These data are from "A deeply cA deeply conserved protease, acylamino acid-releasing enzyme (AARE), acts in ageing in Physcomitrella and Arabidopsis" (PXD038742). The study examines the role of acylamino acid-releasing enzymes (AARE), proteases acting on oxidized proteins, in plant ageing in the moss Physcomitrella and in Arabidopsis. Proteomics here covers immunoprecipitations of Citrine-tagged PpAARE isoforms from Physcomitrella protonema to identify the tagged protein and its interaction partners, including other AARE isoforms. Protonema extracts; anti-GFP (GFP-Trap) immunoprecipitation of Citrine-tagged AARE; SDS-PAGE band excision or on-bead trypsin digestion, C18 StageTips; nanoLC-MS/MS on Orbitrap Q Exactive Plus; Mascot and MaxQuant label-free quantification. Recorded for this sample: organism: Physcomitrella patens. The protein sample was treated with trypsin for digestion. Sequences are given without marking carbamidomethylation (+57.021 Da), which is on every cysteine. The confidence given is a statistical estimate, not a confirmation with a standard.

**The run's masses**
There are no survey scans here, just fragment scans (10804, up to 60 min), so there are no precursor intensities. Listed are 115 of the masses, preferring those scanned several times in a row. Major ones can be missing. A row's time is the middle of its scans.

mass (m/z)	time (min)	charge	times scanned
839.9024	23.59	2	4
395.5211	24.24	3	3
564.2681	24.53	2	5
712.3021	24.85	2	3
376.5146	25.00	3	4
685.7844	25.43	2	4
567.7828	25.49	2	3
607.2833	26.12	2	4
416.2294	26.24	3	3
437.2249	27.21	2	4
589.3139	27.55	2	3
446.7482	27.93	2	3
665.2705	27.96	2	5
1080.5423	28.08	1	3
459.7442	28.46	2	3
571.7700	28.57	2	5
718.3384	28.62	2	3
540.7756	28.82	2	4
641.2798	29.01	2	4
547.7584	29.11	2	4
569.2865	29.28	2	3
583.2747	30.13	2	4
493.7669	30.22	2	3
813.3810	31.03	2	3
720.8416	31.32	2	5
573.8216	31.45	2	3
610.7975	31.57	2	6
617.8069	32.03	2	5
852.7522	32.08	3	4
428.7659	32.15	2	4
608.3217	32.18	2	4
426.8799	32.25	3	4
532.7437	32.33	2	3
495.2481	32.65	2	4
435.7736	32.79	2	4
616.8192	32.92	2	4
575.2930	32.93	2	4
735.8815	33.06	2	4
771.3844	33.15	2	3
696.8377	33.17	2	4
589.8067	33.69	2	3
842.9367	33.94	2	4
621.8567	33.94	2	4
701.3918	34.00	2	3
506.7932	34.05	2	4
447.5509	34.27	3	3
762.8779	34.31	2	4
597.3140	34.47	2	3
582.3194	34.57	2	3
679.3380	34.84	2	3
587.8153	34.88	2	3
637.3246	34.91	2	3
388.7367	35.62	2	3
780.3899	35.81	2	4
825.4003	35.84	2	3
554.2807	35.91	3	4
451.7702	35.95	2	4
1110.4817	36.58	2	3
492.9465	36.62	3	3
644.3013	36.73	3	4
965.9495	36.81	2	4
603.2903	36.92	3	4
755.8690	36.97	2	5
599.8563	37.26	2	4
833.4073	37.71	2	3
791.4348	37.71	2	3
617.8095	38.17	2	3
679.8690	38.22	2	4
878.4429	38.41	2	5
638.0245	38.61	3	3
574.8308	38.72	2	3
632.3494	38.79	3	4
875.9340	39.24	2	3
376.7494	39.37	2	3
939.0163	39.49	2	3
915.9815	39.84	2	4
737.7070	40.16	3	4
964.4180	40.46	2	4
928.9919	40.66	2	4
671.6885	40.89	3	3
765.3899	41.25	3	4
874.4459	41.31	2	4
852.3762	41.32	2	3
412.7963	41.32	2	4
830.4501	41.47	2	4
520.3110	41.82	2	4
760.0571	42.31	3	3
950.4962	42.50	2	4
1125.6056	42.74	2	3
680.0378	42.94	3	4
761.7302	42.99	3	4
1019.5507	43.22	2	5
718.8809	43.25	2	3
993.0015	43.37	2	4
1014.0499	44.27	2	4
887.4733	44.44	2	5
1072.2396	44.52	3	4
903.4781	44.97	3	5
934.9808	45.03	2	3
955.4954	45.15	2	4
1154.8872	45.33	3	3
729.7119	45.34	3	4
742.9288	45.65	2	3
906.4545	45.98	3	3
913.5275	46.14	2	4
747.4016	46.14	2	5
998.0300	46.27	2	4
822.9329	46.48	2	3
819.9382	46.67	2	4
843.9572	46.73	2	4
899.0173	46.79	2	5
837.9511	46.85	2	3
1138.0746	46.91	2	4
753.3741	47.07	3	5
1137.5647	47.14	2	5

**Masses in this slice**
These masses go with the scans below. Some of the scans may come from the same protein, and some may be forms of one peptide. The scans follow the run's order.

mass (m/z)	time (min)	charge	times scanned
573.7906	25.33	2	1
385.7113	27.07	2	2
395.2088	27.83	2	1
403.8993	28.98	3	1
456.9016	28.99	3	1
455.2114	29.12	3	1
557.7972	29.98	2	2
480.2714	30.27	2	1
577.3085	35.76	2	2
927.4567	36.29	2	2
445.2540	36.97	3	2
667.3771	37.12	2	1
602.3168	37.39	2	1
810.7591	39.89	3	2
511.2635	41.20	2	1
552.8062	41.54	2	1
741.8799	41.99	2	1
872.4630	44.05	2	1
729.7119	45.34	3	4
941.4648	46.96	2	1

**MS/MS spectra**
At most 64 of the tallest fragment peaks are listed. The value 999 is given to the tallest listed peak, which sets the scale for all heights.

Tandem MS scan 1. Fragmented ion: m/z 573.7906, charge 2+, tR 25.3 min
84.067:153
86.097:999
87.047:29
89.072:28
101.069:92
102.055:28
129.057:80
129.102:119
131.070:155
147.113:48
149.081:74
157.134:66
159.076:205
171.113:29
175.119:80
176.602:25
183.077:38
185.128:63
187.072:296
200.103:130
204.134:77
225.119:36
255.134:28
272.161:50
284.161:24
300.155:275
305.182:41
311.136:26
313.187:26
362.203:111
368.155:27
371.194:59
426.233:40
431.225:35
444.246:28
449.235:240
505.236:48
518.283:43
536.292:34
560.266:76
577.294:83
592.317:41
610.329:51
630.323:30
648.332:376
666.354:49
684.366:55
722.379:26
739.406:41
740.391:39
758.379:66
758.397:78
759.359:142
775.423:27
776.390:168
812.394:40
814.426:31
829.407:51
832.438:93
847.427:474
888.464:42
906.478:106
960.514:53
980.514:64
Call: DAIAQAQSGTGK [99%]
Interpreted peaks:
  147.11 y(1)
  204.13 y(2)
  305.18 y(3)
  362.20 y(4)
  449.24 y(5)
  577.29 y(6)
  648.33 y(7)
  776.39 y(8)
  847.43 y(9)
  960.51 y(10)
  187.07 b(2)
  300.16 b(3)
  371.19 b(4)
  129.10 y(1)-H2O
  431.23 y(5)-H2O
  560.27 y(6)-NH3
  630.32 y(7)-H2O
  758.38 y(8)-H2O
  759.36 y(8)-NH3
  159.08 a(2)
  272.16 a(3)
  157.13 AI-CO internal
  185.13 AI internal
  200.10 AQ internal
  313.19 IAQ internal
  86.10 immonium L/I

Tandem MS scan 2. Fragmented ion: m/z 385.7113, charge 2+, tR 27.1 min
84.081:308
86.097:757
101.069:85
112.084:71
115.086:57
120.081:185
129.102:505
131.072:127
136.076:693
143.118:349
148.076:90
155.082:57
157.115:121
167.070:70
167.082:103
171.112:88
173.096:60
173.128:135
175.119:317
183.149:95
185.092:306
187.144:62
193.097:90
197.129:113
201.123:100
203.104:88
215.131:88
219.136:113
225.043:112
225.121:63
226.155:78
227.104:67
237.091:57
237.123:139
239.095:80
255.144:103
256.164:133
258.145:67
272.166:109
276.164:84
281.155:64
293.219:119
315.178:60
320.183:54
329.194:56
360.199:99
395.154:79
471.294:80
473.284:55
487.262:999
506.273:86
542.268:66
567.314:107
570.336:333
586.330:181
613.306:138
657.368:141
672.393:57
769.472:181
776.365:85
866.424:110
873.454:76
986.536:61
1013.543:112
Call: [+42.0106]-AAVTGGPR [85%]
Interpreted peaks:
  175.12 y(1)
  329.19 y(3)
  487.26 y(5)
  586.33 y(6)
  657.37 y(7)
  185.09 b(2)
  255.14 y(2)-NH3
  320.18 y(7)-H2O++
  167.08 b(2)-H2O
  256.16 a(3)
  258.15 VTG internal

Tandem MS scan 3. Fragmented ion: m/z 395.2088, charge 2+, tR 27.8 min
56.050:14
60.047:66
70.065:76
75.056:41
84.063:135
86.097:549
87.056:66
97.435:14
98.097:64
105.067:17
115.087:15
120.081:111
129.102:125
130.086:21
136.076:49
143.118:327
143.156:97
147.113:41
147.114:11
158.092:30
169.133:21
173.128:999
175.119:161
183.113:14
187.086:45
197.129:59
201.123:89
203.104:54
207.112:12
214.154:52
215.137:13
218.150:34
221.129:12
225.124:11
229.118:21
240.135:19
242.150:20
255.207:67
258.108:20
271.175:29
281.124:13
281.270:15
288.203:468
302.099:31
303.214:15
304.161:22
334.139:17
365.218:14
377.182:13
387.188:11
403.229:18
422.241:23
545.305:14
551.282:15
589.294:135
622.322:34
Call: SIGEDIR [90%]
Interpreted peaks:
  175.12 y(1)
  288.20 y(2)
  403.23 y(3)
  589.29 y(5)
  201.12 b(2)
  387.19 b(4)
  158.09 y(1)-NH3
  271.18 y(2)-NH3
  183.11 b(2)-H2O
  240.14 b(3)-H2O
  173.13 a(2)
  229.12 DI internal
  302.10 GED internal
  86.10 immonium L/I

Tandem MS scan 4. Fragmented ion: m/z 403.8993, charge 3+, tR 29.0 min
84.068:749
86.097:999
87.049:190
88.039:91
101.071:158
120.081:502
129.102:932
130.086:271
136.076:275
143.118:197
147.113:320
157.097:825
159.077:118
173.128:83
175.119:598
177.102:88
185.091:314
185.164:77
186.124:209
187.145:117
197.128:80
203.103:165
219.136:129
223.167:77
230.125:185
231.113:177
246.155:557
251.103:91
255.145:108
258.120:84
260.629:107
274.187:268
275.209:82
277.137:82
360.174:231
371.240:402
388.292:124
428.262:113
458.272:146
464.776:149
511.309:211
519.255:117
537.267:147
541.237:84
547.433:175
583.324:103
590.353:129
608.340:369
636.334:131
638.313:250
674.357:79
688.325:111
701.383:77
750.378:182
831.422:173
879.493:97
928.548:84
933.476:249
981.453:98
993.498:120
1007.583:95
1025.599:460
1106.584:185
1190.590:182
Call: SPPPLQSDLKK [99%]
Interpreted peaks:
  147.11 y(1)
  275.21 y(2)
  388.29 y(3)
  590.35 y(5)
  928.55 y(8)
  464.78 y(8)++
  1025.60 y(9)
  185.09 b(2)
  129.10 y(1)-H2O
  130.09 y(1)-NH3
  701.38 y(6)-NH3
  1007.58 y(9)-H2O
  157.10 a(2)
  638.31 PPLQSD internal
  86.10 immonium L/I
  88.04 immonium D
  101.07 immonium Q

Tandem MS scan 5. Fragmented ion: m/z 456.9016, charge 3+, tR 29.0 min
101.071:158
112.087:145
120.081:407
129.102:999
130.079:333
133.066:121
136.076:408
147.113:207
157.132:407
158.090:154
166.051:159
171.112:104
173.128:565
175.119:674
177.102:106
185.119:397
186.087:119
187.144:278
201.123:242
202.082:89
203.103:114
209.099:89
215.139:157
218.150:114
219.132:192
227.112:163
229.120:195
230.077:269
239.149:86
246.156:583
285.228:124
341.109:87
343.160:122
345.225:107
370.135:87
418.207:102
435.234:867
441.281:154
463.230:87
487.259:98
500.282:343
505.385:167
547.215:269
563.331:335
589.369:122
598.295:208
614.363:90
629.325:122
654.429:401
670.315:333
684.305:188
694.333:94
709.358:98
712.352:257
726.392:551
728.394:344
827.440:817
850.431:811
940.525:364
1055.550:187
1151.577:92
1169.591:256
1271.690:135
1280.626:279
Call: AQNDLTYKPYR [99%]
Interpreted peaks:
  175.12 y(1)
  435.23 y(3)
  563.33 y(4)
  726.39 y(5)
  827.44 y(6)
  940.53 y(7)
  1055.55 y(8)
  1169.59 y(9)
  158.09 y(1)-NH3
  418.21 y(3)-NH3
  1151.58 y(9)-H2O
  1280.63 y(10)-NH3
  343.16 NDL internal
  101.07 immonium Q
  112.09 immonium R-NH3
  136.08 immonium Y

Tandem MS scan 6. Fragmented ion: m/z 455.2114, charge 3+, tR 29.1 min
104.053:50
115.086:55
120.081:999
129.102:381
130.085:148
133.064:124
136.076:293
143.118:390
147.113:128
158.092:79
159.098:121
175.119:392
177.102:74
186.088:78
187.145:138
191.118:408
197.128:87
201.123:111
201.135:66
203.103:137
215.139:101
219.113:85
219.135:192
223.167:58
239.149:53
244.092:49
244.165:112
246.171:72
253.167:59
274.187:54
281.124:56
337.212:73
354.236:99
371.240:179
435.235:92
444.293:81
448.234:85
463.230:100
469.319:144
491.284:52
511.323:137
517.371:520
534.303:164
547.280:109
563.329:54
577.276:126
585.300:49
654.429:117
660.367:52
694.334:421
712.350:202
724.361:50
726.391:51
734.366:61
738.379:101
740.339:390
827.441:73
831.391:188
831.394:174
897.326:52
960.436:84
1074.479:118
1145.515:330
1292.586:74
Call: AFANEHCYPVR [99%]
Interpreted peaks:
  175.12 y(1)
  274.19 y(2)
  371.24 y(3)
  534.30 y(4)
  694.33 y(5)
  831.39 y(6)
  960.44 y(7)
  1074.48 y(8)
  1145.52 y(9)
  1292.59 y(10)
  219.11 b(2)
  158.09 y(1)-NH3
  191.12 a(2)
  120.08 immonium F
  136.08 immonium Y

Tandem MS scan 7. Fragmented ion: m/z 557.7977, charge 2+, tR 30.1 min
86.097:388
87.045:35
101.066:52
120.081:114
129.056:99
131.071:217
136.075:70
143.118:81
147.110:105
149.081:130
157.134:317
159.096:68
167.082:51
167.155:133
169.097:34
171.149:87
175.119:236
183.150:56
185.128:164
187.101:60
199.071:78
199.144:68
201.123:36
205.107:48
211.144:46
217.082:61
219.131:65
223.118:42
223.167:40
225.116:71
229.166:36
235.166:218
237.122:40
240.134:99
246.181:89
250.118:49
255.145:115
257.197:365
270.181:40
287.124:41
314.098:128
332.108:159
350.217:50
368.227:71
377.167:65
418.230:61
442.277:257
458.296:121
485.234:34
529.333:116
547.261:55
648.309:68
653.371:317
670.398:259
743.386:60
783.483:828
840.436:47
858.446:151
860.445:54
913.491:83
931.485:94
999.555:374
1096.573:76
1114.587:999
Call: DTDLPLRER [99%]
Interpreted peaks:
  175.12 y(1)
  670.40 y(5)
  783.48 y(6)
  999.56 y(8)
  217.08 b(2)
  332.11 b(3)
  653.37 y(5)-NH3
  199.07 b(2)-H2O
  314.10 b(3)-H2O
  1114.59 precursor
  86.10 immonium L/I

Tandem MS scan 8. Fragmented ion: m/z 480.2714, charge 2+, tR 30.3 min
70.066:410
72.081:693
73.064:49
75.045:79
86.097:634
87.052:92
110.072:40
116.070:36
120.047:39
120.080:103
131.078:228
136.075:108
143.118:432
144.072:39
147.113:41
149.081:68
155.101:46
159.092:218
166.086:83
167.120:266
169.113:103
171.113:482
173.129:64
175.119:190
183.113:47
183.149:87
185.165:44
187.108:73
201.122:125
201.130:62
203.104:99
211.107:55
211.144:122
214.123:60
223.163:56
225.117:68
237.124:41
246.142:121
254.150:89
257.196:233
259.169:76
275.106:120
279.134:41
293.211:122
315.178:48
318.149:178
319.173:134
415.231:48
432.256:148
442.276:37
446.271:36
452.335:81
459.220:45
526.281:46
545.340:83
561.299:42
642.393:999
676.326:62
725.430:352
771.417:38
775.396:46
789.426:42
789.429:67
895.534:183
Call: AVM[+15.9949]PIISGR [99%]
Interpreted peaks:
  175.12 y(1)
  319.17 y(3)
  432.26 y(4)
  545.34 y(5)
  642.39 y(6)
  789.43 y(7)
  171.11 b(2)
  318.15 b(3)
  415.23 y(4)-NH3
  725.43 y(7)-CH4SO
  771.42 y(7)-H2O
  254.15 b(3)-CH4SO
  143.12 a(2)
  173.13 IS-CO internal
  183.11 IS-H2O internal
  183.15 PI-CO internal
  201.12 IS internal
  211.14 PI internal
  70.07 immonium P
  72.08 immonium V
  86.10 immonium L/I
Probably co-isolated: VSVDDAISR/2 at m/z 481.25, with b(2) 187.11, y(4) 446.27, y(5) 561.30, y(6) 676.33, y(7) 775.40

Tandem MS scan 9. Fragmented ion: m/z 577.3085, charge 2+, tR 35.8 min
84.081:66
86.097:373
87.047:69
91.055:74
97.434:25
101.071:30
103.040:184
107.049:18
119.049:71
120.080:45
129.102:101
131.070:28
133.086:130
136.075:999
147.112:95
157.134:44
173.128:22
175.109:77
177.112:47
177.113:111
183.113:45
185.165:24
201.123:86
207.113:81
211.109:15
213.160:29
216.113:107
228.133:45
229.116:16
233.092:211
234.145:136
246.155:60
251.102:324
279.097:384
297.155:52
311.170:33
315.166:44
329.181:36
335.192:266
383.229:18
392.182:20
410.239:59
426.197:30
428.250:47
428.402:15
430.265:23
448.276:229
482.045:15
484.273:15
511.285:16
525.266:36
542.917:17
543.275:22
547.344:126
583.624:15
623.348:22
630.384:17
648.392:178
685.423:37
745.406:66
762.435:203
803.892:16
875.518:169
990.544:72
Call: YDLNTVITSK [99%]
Interpreted peaks:
  147.11 y(1)
  234.15 y(2)
  335.19 y(3)
  448.28 y(4)
  547.34 y(5)
  648.39 y(6)
  762.44 y(7)
  875.52 y(8)
  990.54 y(9)
  279.10 b(2)
  392.18 b(3)
  129.10 y(1)-H2O
  430.27 y(4)-H2O
  630.38 y(6)-H2O
  745.41 y(7)-NH3
  251.10 a(2)
  173.13 TV-CO internal
  183.11 TV-H2O internal
  185.17 VI-CO internal
  201.12 TV internal
  213.16 VI internal
  228.13 LN internal
  229.12 DL internal
  297.16 NTV-H2O internal
  311.17 LNT-H2O internal
  315.17 NTV internal
  329.18 LNT internal
  428.25 LNTV internal
  84.08 immonium K-NH3
  86.10 immonium L/I
  136.08 immonium Y

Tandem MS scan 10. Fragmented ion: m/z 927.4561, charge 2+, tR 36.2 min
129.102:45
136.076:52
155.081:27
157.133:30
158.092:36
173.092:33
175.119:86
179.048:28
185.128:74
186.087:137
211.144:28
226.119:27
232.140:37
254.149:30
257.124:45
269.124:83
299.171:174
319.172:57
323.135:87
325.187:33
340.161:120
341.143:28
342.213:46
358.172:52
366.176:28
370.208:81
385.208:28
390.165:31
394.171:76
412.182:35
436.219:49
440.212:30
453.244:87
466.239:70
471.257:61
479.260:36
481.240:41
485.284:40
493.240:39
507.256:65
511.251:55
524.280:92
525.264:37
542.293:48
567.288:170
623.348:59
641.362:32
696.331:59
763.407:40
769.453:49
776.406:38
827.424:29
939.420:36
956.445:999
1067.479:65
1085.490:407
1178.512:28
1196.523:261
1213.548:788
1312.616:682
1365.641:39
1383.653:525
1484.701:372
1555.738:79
Call: LANATAVQEPYETFSGR [99%]
Interpreted peaks:
  175.12 y(1)
  232.14 y(2)
  319.17 y(3)
  466.24 y(4)
  567.29 y(5)
  696.33 y(6)
  956.45 y(8)
  1085.49 y(9)
  1213.55 y(10)
  1312.62 y(11)
  1383.65 y(12)
  1484.70 y(13)
  1555.74 y(14)
  185.13 b(2)
  299.17 b(3)
  370.21 b(4)
  471.26 b(5)
  542.29 b(6)
  641.36 b(7)
  158.09 y(1)-NH3
  939.42 y(8)-NH3
  1067.48 y(9)-H2O
  1196.52 y(10)-NH3
  1365.64 y(12)-H2O
  453.24 b(5)-H2O
  524.28 b(6)-H2O
  525.26 b(6)-NH3
  623.35 b(7)-H2O
  157.13 a(2)
  342.21 a(4)
  155.08 AT-H2O internal
  173.09 AT internal
  186.09 AN internal
  257.12 ANA internal
  358.17 ANAT internal
  390.17 EPY internal
  136.08 immonium Y

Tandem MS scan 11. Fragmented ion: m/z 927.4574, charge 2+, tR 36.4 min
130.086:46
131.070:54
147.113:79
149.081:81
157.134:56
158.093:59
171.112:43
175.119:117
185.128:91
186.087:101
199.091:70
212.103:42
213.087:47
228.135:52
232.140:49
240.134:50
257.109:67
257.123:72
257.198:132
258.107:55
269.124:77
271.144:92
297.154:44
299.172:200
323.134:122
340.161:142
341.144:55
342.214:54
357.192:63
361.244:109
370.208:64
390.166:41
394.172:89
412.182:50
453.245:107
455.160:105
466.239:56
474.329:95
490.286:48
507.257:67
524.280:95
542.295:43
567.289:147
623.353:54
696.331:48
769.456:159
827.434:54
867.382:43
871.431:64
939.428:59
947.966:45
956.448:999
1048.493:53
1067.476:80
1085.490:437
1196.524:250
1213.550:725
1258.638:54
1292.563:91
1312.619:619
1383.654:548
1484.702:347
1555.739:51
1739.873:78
The same precursor as scan 10 and at about the same time. Shared peaks include that scan's y(6), y(8), y(9), y(10), y(11), y(12), y(13) and y(14).
Call: LANATAVQEPYETFSGR [99%]
Interpreted peaks:
  175.12 y(1)
  232.14 y(2)
  466.24 y(4)
  567.29 y(5)
  696.33 y(6)
  956.45 y(8)
  1085.49 y(9)
  1213.55 y(10)
  1312.62 y(11)
  1383.65 y(12)
  1484.70 y(13)
  1555.74 y(14)
  185.13 b(2)
  299.17 b(3)
  370.21 b(4)
  542.30 b(6)
  158.09 y(1)-NH3
  939.43 y(8)-NH3
  1067.48 y(9)-H2O
  1196.52 y(10)-NH3
  453.25 b(5)-H2O
  524.28 b(6)-H2O
  623.35 b(7)-H2O
  157.13 a(2)
  342.21 a(4)
  171.11 AV internal
  186.09 AN internal
  228.14 VQ internal
  257.12 ANA internal
  258.11 QE internal
  390.17 EPY internal

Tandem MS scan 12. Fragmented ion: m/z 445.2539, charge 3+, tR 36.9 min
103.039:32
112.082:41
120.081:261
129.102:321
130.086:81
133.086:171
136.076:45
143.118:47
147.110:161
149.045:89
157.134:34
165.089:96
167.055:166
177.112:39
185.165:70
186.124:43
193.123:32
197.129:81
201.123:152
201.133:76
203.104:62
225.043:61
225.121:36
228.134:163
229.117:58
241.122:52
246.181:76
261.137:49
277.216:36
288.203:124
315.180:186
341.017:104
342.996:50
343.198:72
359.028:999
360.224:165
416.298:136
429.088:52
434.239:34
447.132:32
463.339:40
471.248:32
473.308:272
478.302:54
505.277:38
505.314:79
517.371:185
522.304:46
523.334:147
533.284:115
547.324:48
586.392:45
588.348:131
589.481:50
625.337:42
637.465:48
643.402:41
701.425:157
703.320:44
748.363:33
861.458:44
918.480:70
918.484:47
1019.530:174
Call: AKFSAQDIINVK [99%]
Interpreted peaks:
  147.11 y(1)
  246.18 y(2)
  360.22 y(3)
  473.31 y(4)
  586.39 y(5)
  701.43 y(6)
  434.24 b(4)
  505.28 b(5)
  748.36 b(7)
  129.10 y(1)-H2O
  130.09 y(1)-NH3
  343.20 y(3)-NH3
  120.08 immonium F

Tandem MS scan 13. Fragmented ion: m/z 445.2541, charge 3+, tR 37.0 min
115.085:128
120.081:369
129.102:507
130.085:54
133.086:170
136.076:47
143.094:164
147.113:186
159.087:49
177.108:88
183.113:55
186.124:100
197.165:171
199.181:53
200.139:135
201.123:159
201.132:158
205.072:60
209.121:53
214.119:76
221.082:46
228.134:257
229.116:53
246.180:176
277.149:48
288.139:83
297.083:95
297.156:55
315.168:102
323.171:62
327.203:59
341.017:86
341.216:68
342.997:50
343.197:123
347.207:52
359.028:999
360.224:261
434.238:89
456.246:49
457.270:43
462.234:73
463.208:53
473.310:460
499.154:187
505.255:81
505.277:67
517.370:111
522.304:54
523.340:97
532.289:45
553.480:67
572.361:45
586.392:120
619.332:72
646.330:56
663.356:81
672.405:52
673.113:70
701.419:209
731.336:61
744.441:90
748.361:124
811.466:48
Same precursor as scan 12 and at about the same time. Shared peaks include that scan's b(5), b(7), y(1), y(2), y(3), y(4), y(5) and y(6).
Call: AKFSAQDIINVK [99%]
Interpreted peaks:
  147.11 y(1)
  246.18 y(2)
  360.22 y(3)
  473.31 y(4)
  586.39 y(5)
  701.42 y(6)
  200.14 b(2)
  347.21 b(3)
  434.24 b(4)
  505.28 b(5)
  748.36 b(7)
  129.10 y(1)-H2O
  130.09 y(1)-NH3
  343.20 y(3)-NH3
  811.47 y(7)-H2O
  183.11 b(2)-NH3
  731.34 b(7)-NH3
  327.20 INV internal
  341.22 IIN internal
  456.25 DIIN internal
  120.08 immonium F

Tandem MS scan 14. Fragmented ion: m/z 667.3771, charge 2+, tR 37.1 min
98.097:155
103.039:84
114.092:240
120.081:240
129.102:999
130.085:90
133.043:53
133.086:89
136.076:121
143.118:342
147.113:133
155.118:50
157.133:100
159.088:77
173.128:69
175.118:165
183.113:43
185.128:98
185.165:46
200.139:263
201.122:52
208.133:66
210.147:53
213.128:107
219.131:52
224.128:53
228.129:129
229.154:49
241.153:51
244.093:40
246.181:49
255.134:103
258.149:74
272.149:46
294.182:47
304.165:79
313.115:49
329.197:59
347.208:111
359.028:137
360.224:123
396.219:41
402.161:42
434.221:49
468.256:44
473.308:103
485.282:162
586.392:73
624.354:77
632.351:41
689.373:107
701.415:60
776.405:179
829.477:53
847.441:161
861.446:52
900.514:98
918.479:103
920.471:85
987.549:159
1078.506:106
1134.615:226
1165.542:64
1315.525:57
The same neutral mass as scan 12, in a different charge state and at about the same time. Shared peaks include that scan's y(1), y(2), y(3), y(4), y(5) and y(6).
Call: AKFSAQDIINVK [99%]
Interpreted peaks:
  147.11 y(1)
  246.18 y(2)
  360.22 y(3)
  473.31 y(4)
  586.39 y(5)
  701.42 y(6)
  829.48 y(7)
  900.51 y(8)
  987.55 y(9)
  1134.62 y(10)
  200.14 b(2)
  347.21 b(3)
  861.45 b(8)
  129.10 y(1)-H2O
  130.09 y(1)-NH3
  229.15 y(2)-NH3
  183.11 b(2)-NH3
  329.20 b(3)-H2O
  402.16 SAQD internal
  120.08 immonium F

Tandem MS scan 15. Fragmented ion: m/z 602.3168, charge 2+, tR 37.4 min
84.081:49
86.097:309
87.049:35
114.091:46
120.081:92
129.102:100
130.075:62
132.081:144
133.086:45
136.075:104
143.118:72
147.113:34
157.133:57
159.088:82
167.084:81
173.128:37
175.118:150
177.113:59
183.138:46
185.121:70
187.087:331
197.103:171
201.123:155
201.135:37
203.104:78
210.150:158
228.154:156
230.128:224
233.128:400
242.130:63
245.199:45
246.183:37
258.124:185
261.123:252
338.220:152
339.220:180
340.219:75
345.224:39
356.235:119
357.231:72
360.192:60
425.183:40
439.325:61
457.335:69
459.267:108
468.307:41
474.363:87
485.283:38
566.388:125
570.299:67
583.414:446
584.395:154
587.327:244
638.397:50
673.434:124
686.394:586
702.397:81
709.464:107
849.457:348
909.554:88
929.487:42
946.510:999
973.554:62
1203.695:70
Call: AWPYVQNGLR [99%]
Interpreted peaks:
  175.12 y(1)
  345.22 y(3)
  459.27 y(4)
  587.33 y(5)
  686.39 y(6)
  849.46 y(7)
  946.51 y(8)
  258.12 b(2)
  570.30 y(5)-NH3
  929.49 y(8)-NH3
  230.13 a(2)
  360.19 PYV internal
  86.10 immonium L/I
  136.08 immonium Y

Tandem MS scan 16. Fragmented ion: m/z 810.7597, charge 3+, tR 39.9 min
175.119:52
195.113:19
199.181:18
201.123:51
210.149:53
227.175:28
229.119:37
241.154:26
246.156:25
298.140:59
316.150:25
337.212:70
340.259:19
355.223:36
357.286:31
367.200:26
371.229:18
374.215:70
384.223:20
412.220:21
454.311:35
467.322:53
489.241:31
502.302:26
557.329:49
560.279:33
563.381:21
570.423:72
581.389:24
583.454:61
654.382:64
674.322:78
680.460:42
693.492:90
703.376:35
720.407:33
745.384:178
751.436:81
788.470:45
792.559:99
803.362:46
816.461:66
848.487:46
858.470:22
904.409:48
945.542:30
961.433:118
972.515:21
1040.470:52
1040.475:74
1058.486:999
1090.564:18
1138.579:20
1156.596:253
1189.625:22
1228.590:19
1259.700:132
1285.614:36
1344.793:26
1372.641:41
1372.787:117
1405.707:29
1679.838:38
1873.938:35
Call: SVKLEPPPPLSGGLPGTENADQAR [99%]
Interpreted peaks:
  175.12 y(1)
  246.16 y(2)
  374.22 y(3)
  489.24 y(4)
  560.28 y(5)
  674.32 y(6)
  803.36 y(7)
  904.41 y(8)
  961.43 y(9)
  1058.49 y(10)
  1228.59 y(12)
  1285.61 y(13)
  1372.64 y(14)
  1679.84 y(17)
  1873.94 y(19)
  557.33 b(5)
  654.38 b(6)
  751.44 b(7)
  848.49 b(8)
  945.54 b(9)
  1259.70 b(13)
  1372.79 b(14)
  1040.48 y(10)-H2O
  1344.79 a(14)
  195.11 PP internal
  201.12 LS internal
  371.23 KLE internal
  412.22 PLSGG internal
  502.30 PPPPL internal

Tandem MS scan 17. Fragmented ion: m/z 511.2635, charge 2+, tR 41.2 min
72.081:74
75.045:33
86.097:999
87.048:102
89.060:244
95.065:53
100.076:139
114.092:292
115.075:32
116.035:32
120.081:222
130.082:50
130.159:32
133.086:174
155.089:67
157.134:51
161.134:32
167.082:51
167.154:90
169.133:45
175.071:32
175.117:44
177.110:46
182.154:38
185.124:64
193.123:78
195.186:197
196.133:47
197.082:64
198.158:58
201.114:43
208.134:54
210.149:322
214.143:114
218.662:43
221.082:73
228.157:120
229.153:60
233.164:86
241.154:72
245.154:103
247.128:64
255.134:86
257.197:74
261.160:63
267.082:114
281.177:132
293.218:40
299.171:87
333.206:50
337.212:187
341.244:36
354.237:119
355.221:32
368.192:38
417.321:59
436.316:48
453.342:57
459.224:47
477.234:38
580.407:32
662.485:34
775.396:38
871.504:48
Call: LFESLNALD [30%]
Interpreted peaks:
  247.13 y(2)
  261.16 b(2)
  477.23 b(4)
  775.40 b(7)
  116.04 y(1)-H2O
  459.22 b(4)-H2O
  233.16 a(2)
  299.17 LNA internal
  86.10 immonium L/I
  120.08 immonium F

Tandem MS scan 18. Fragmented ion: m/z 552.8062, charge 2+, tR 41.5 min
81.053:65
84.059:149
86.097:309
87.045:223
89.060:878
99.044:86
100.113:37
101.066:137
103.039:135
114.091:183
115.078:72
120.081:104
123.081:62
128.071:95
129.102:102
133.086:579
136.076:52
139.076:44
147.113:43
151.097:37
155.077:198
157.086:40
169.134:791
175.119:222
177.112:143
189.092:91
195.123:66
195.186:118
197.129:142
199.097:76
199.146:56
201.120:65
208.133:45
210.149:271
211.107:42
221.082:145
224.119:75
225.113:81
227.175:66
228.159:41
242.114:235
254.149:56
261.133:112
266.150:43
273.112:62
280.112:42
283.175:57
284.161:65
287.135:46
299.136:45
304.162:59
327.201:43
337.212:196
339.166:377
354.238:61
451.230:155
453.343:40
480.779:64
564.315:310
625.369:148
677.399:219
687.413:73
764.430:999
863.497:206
Call: SGPVSLIFER [99%]
Interpreted peaks:
  175.12 y(1)
  304.16 y(2)
  451.23 y(3)
  564.32 y(4)
  677.40 y(5)
  764.43 y(6)
  863.50 y(7)
  480.78 y(8)++
  242.11 b(3)
  287.14 y(2)-NH3
  254.15 GPV internal
  266.15 PVS-H2O internal
  284.16 PVS internal
  86.10 immonium L/I
  120.08 immonium F

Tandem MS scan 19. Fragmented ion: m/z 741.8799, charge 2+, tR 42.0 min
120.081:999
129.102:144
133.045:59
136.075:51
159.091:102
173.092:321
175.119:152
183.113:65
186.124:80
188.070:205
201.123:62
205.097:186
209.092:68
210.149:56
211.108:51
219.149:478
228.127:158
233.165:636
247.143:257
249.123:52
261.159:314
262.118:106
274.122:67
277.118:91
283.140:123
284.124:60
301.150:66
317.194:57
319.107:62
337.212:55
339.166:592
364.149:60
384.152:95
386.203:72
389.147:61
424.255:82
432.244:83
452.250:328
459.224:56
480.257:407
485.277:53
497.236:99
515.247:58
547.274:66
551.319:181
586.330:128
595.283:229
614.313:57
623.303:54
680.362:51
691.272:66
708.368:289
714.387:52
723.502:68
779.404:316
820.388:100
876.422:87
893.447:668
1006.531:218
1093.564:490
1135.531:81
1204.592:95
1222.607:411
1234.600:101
Call: LFESLNALDYAAR [99%]
Interpreted peaks:
  175.12 y(1)
  317.19 y(3)
  480.26 y(4)
  595.28 y(5)
  708.37 y(6)
  779.40 y(7)
  893.45 y(8)
  1006.53 y(9)
  1093.56 y(10)
  1222.61 y(11)
  261.16 b(2)
  876.42 y(8)-NH3
  1204.59 y(11)-H2O
  459.22 b(4)-H2O
  233.17 a(2)
  183.11 SL-H2O internal
  201.12 SL internal
  249.12 FE-CO internal
  277.12 FE internal
  364.15 FES internal
  386.20 SLNA internal
  120.08 immonium F
  136.08 immonium Y
Probably co-isolated: FVVDSICLDGKDL/2 at m/z 740.87, with b(2) 247.14, y(4) 432.24, y(5) 547.27, y(7) 820.39, y(10) 1135.53, y(11) 1234.60

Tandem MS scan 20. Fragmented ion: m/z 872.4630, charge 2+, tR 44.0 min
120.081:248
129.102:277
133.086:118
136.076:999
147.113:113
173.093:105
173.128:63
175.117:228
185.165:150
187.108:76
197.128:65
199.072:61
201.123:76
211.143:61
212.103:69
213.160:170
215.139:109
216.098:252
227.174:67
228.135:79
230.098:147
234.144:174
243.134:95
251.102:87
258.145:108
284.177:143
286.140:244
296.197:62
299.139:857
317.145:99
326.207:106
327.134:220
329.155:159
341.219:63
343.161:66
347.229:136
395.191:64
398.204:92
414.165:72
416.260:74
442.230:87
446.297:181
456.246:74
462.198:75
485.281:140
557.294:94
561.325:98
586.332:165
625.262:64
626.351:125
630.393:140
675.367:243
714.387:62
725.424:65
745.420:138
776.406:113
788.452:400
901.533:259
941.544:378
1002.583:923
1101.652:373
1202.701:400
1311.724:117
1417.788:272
Call: YYSQTVTLLNDVLSK [99%]
Interpreted peaks:
  147.11 y(1)
  234.14 y(2)
  347.23 y(3)
  446.30 y(4)
  561.33 y(5)
  675.37 y(6)
  788.45 y(7)
  901.53 y(8)
  1002.58 y(9)
  1101.65 y(10)
  1202.70 y(11)
  1417.79 y(13)
  327.13 b(2)
  414.17 b(3)
  129.10 y(1)-H2O
  625.26 b(5)-H2O
  299.14 a(2)
  173.13 TV-CO internal
  185.17 VL-CO internal
  197.13 TL-H2O internal
  201.12 TV internal
  213.16 VL internal
  215.14 TL internal
  216.10 SQ internal
  227.17 LL internal
  228.14 LN internal
  251.10 YS internal
  317.15 SQT internal
  341.22 LLN internal
  343.16 LND internal
  442.23 LNDV internal
  456.25 LLND internal
  136.08 immonium Y

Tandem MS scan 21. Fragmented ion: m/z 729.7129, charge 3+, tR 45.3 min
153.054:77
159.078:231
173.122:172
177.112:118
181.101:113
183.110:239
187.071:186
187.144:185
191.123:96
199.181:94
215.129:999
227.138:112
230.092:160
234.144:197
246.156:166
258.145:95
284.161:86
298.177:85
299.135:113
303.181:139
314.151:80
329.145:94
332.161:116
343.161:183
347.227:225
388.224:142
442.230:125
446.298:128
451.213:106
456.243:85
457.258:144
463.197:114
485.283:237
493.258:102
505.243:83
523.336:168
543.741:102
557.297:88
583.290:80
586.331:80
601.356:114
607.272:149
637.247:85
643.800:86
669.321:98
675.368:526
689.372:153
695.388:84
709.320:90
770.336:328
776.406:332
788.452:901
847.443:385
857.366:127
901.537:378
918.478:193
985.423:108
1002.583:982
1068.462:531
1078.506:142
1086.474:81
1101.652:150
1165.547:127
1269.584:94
Relative to scan 20, this peptide measures about 443.21 Da heavier. The peaks in common include scan 20's y(2), y(3), y(4), y(6), y(7), y(8), y(9) and y(10). Moved by the same mass: scan 20's b(2) to 770.34 (b(6) here), b(3) to 857.37 (b(7) here).
Call: DAEKYYSQTVTLLNDVLSK [99%]
Interpreted peaks:
  234.14 y(2)
  347.23 y(3)
  446.30 y(4)
  675.37 y(6)
  788.45 y(7)
  901.54 y(8)
  1002.58 y(9)
  1101.65 y(10)
  187.07 b(2)
  607.27 b(5)
  770.34 b(6)
  857.37 b(7)
  985.42 b(8)
  1086.47 b(9)
  543.74 b(9)++
  643.80 b(11)++
  1068.46 b(9)-H2O
  159.08 a(2)
  258.15 EK internal
  329.15 NDV internal
  343.16 LND internal
  442.23 LNDV internal
  456.24 LLND internal

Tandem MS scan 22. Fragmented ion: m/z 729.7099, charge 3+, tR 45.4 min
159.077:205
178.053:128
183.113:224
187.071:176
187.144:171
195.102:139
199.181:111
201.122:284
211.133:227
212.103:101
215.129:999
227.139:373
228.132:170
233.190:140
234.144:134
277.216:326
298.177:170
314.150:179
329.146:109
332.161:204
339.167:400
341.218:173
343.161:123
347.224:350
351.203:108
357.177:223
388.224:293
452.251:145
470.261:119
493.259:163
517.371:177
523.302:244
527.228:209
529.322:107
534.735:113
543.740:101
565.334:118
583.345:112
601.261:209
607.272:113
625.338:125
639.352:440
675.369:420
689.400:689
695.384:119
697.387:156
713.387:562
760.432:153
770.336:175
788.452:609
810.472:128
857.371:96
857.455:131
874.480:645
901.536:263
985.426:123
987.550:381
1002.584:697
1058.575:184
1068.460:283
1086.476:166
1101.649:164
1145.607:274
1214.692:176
Same precursor as scan 21 and at about the same time. Recurring here: that scan's b(9), b(9)++, y(2), y(6), y(7), y(8), y(9) and y(10).
Call: DAEKYYSQTVTLLNDVLSK [99%]
Interpreted peaks:
  234.14 y(2)
  675.37 y(6)
  788.45 y(7)
  901.54 y(8)
  1002.58 y(9)
  1101.65 y(10)
  187.07 b(2)
  607.27 b(5)
  770.34 b(6)
  857.37 b(7)
  985.43 b(8)
  1086.48 b(9)
  543.74 b(9)++
  1068.46 b(9)-H2O
  534.74 b(9)-H2O++
  159.08 a(2)
  329.15 NDV internal
  341.22 LLN internal
  343.16 LND internal

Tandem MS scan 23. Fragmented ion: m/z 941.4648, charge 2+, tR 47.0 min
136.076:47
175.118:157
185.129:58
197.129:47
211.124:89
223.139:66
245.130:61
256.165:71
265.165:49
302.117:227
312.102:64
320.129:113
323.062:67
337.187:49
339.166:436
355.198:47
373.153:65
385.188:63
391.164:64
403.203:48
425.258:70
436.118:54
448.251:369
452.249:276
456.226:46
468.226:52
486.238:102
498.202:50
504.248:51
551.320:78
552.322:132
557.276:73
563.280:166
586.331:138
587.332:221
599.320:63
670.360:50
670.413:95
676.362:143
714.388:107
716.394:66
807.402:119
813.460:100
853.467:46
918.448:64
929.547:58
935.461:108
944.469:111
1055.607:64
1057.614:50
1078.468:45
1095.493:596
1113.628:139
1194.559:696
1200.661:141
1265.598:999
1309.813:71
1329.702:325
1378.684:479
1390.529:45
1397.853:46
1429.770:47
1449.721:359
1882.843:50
Call: TSMIALAVCQMIDTATR [99%]
Interpreted peaks:
  175.12 y(1)
  448.25 y(4)
  563.28 y(5)
  676.36 y(6)
  807.40 y(7)
  935.46 y(8)
  1095.49 y(9)
  1194.56 y(10)
  1265.60 y(11)
  1378.68 y(12)
  1449.72 y(13)
  320.13 b(3)
  504.25 b(5)
  1078.47 y(9)-NH3
  302.12 b(3)-H2O
  486.24 b(5)-H2O
  599.32 b(6)-H2O
  670.36 b(7)-H2O
  185.13 IA internal
  245.13 MI internal
  256.17 ALA internal
  403.20 SMIA internal

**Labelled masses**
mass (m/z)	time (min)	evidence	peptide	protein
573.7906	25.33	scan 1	DAIAQAQSGTGK	RNA helicase (A0A7I4CLT6)
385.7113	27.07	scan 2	[+42.0106]-AAVTGGPR	RNA helicase (A0A7I4CLT6)
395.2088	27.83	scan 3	SIGEDIR	RNA helicase (A0A7I4CLT6)
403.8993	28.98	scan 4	SPPPLQSDLKK	Tyrosine-protein phosphatase domain-containing protein (A0A2K1J7E2)
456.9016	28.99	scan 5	AQNDLTYKPYR	Tyrosine-protein phosphatase domain-containing protein (A0A2K1J7E2)
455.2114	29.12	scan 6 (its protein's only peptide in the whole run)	AFANEHCYPVR	T6SS Phospholipase effector Tle1-like catalytic domain-containing protein (A9S7U6) (rests on one peptide)
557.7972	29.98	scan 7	DTDLPLRER	Uncharacterized protein (A9S1E8)
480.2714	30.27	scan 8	AVM[+15.9949]PIISGR	RNA helicase (A0A7I4CLT6)
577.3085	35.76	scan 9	YDLNTVITSK	Uncharacterized protein (A9S1E8)
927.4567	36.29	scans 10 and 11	LANATAVQEPYETFSGR	Tyrosine-protein phosphatase domain-containing protein (A0A2K1J7E2)
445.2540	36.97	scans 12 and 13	AKFSAQDIINVK	Uncharacterized protein (A9S1E8)
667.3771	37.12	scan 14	AKFSAQDIINVK	Uncharacterized protein (A9S1E8)
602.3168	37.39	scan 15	AWPYVQNGLR	Uncharacterized protein (A9S1E8)
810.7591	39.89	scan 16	SVKLEPPPPLSGGLPGTENADQAR	Uncharacterized protein (A9S1E8)
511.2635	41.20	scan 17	LFESLNALD (only a guess)	Uncharacterized protein (A9S1E8), if the peptide is right
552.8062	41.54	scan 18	SGPVSLIFER	Tyrosine-protein phosphatase domain-containing protein (A0A2K1J7E2)
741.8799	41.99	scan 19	LFESLNALDYAAR	Uncharacterized protein (A9S1E8)
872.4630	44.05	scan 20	YYSQTVTLLNDVLSK	Uncharacterized protein (A9S1E8)
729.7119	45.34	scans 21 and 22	DAEKYYSQTVTLLNDVLSK	Uncharacterized protein (A9S1E8)
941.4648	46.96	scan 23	TSMIALAVCQMIDTATR	RNA helicase (A0A7I4CLT6)

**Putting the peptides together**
- Scans 1, 2, 3, 8 and 23: 5 peptides of RNA helicase (LOC112275368, A0A7I4CLT6, Physcomitrium patens). These scans cover residues 52-59, 115-152 and 192-198 of its 458 residues.
- Scans 4, 5, 10, 11 and 18: 4 peptides of Tyrosine-protein phosphatase domain-containing protein (LOC112293800, A0A2K1J7E2, Physcomitrium patens). These scans cover residues 208-228, 276-292 and 340-350 of its 658 residues.
- Scans 7, 9, 12, 13, 14, 15, 16, 19, 20, 21 and 22: 8 peptides of Uncharacterized protein (LOC112282949, A9S1E8, Physcomitrium patens). These scans cover residues 88-120, 135-146, 153-162, 170-179, 194-206 and 212-230 of its 232 residues. Scan 17 may belong here too.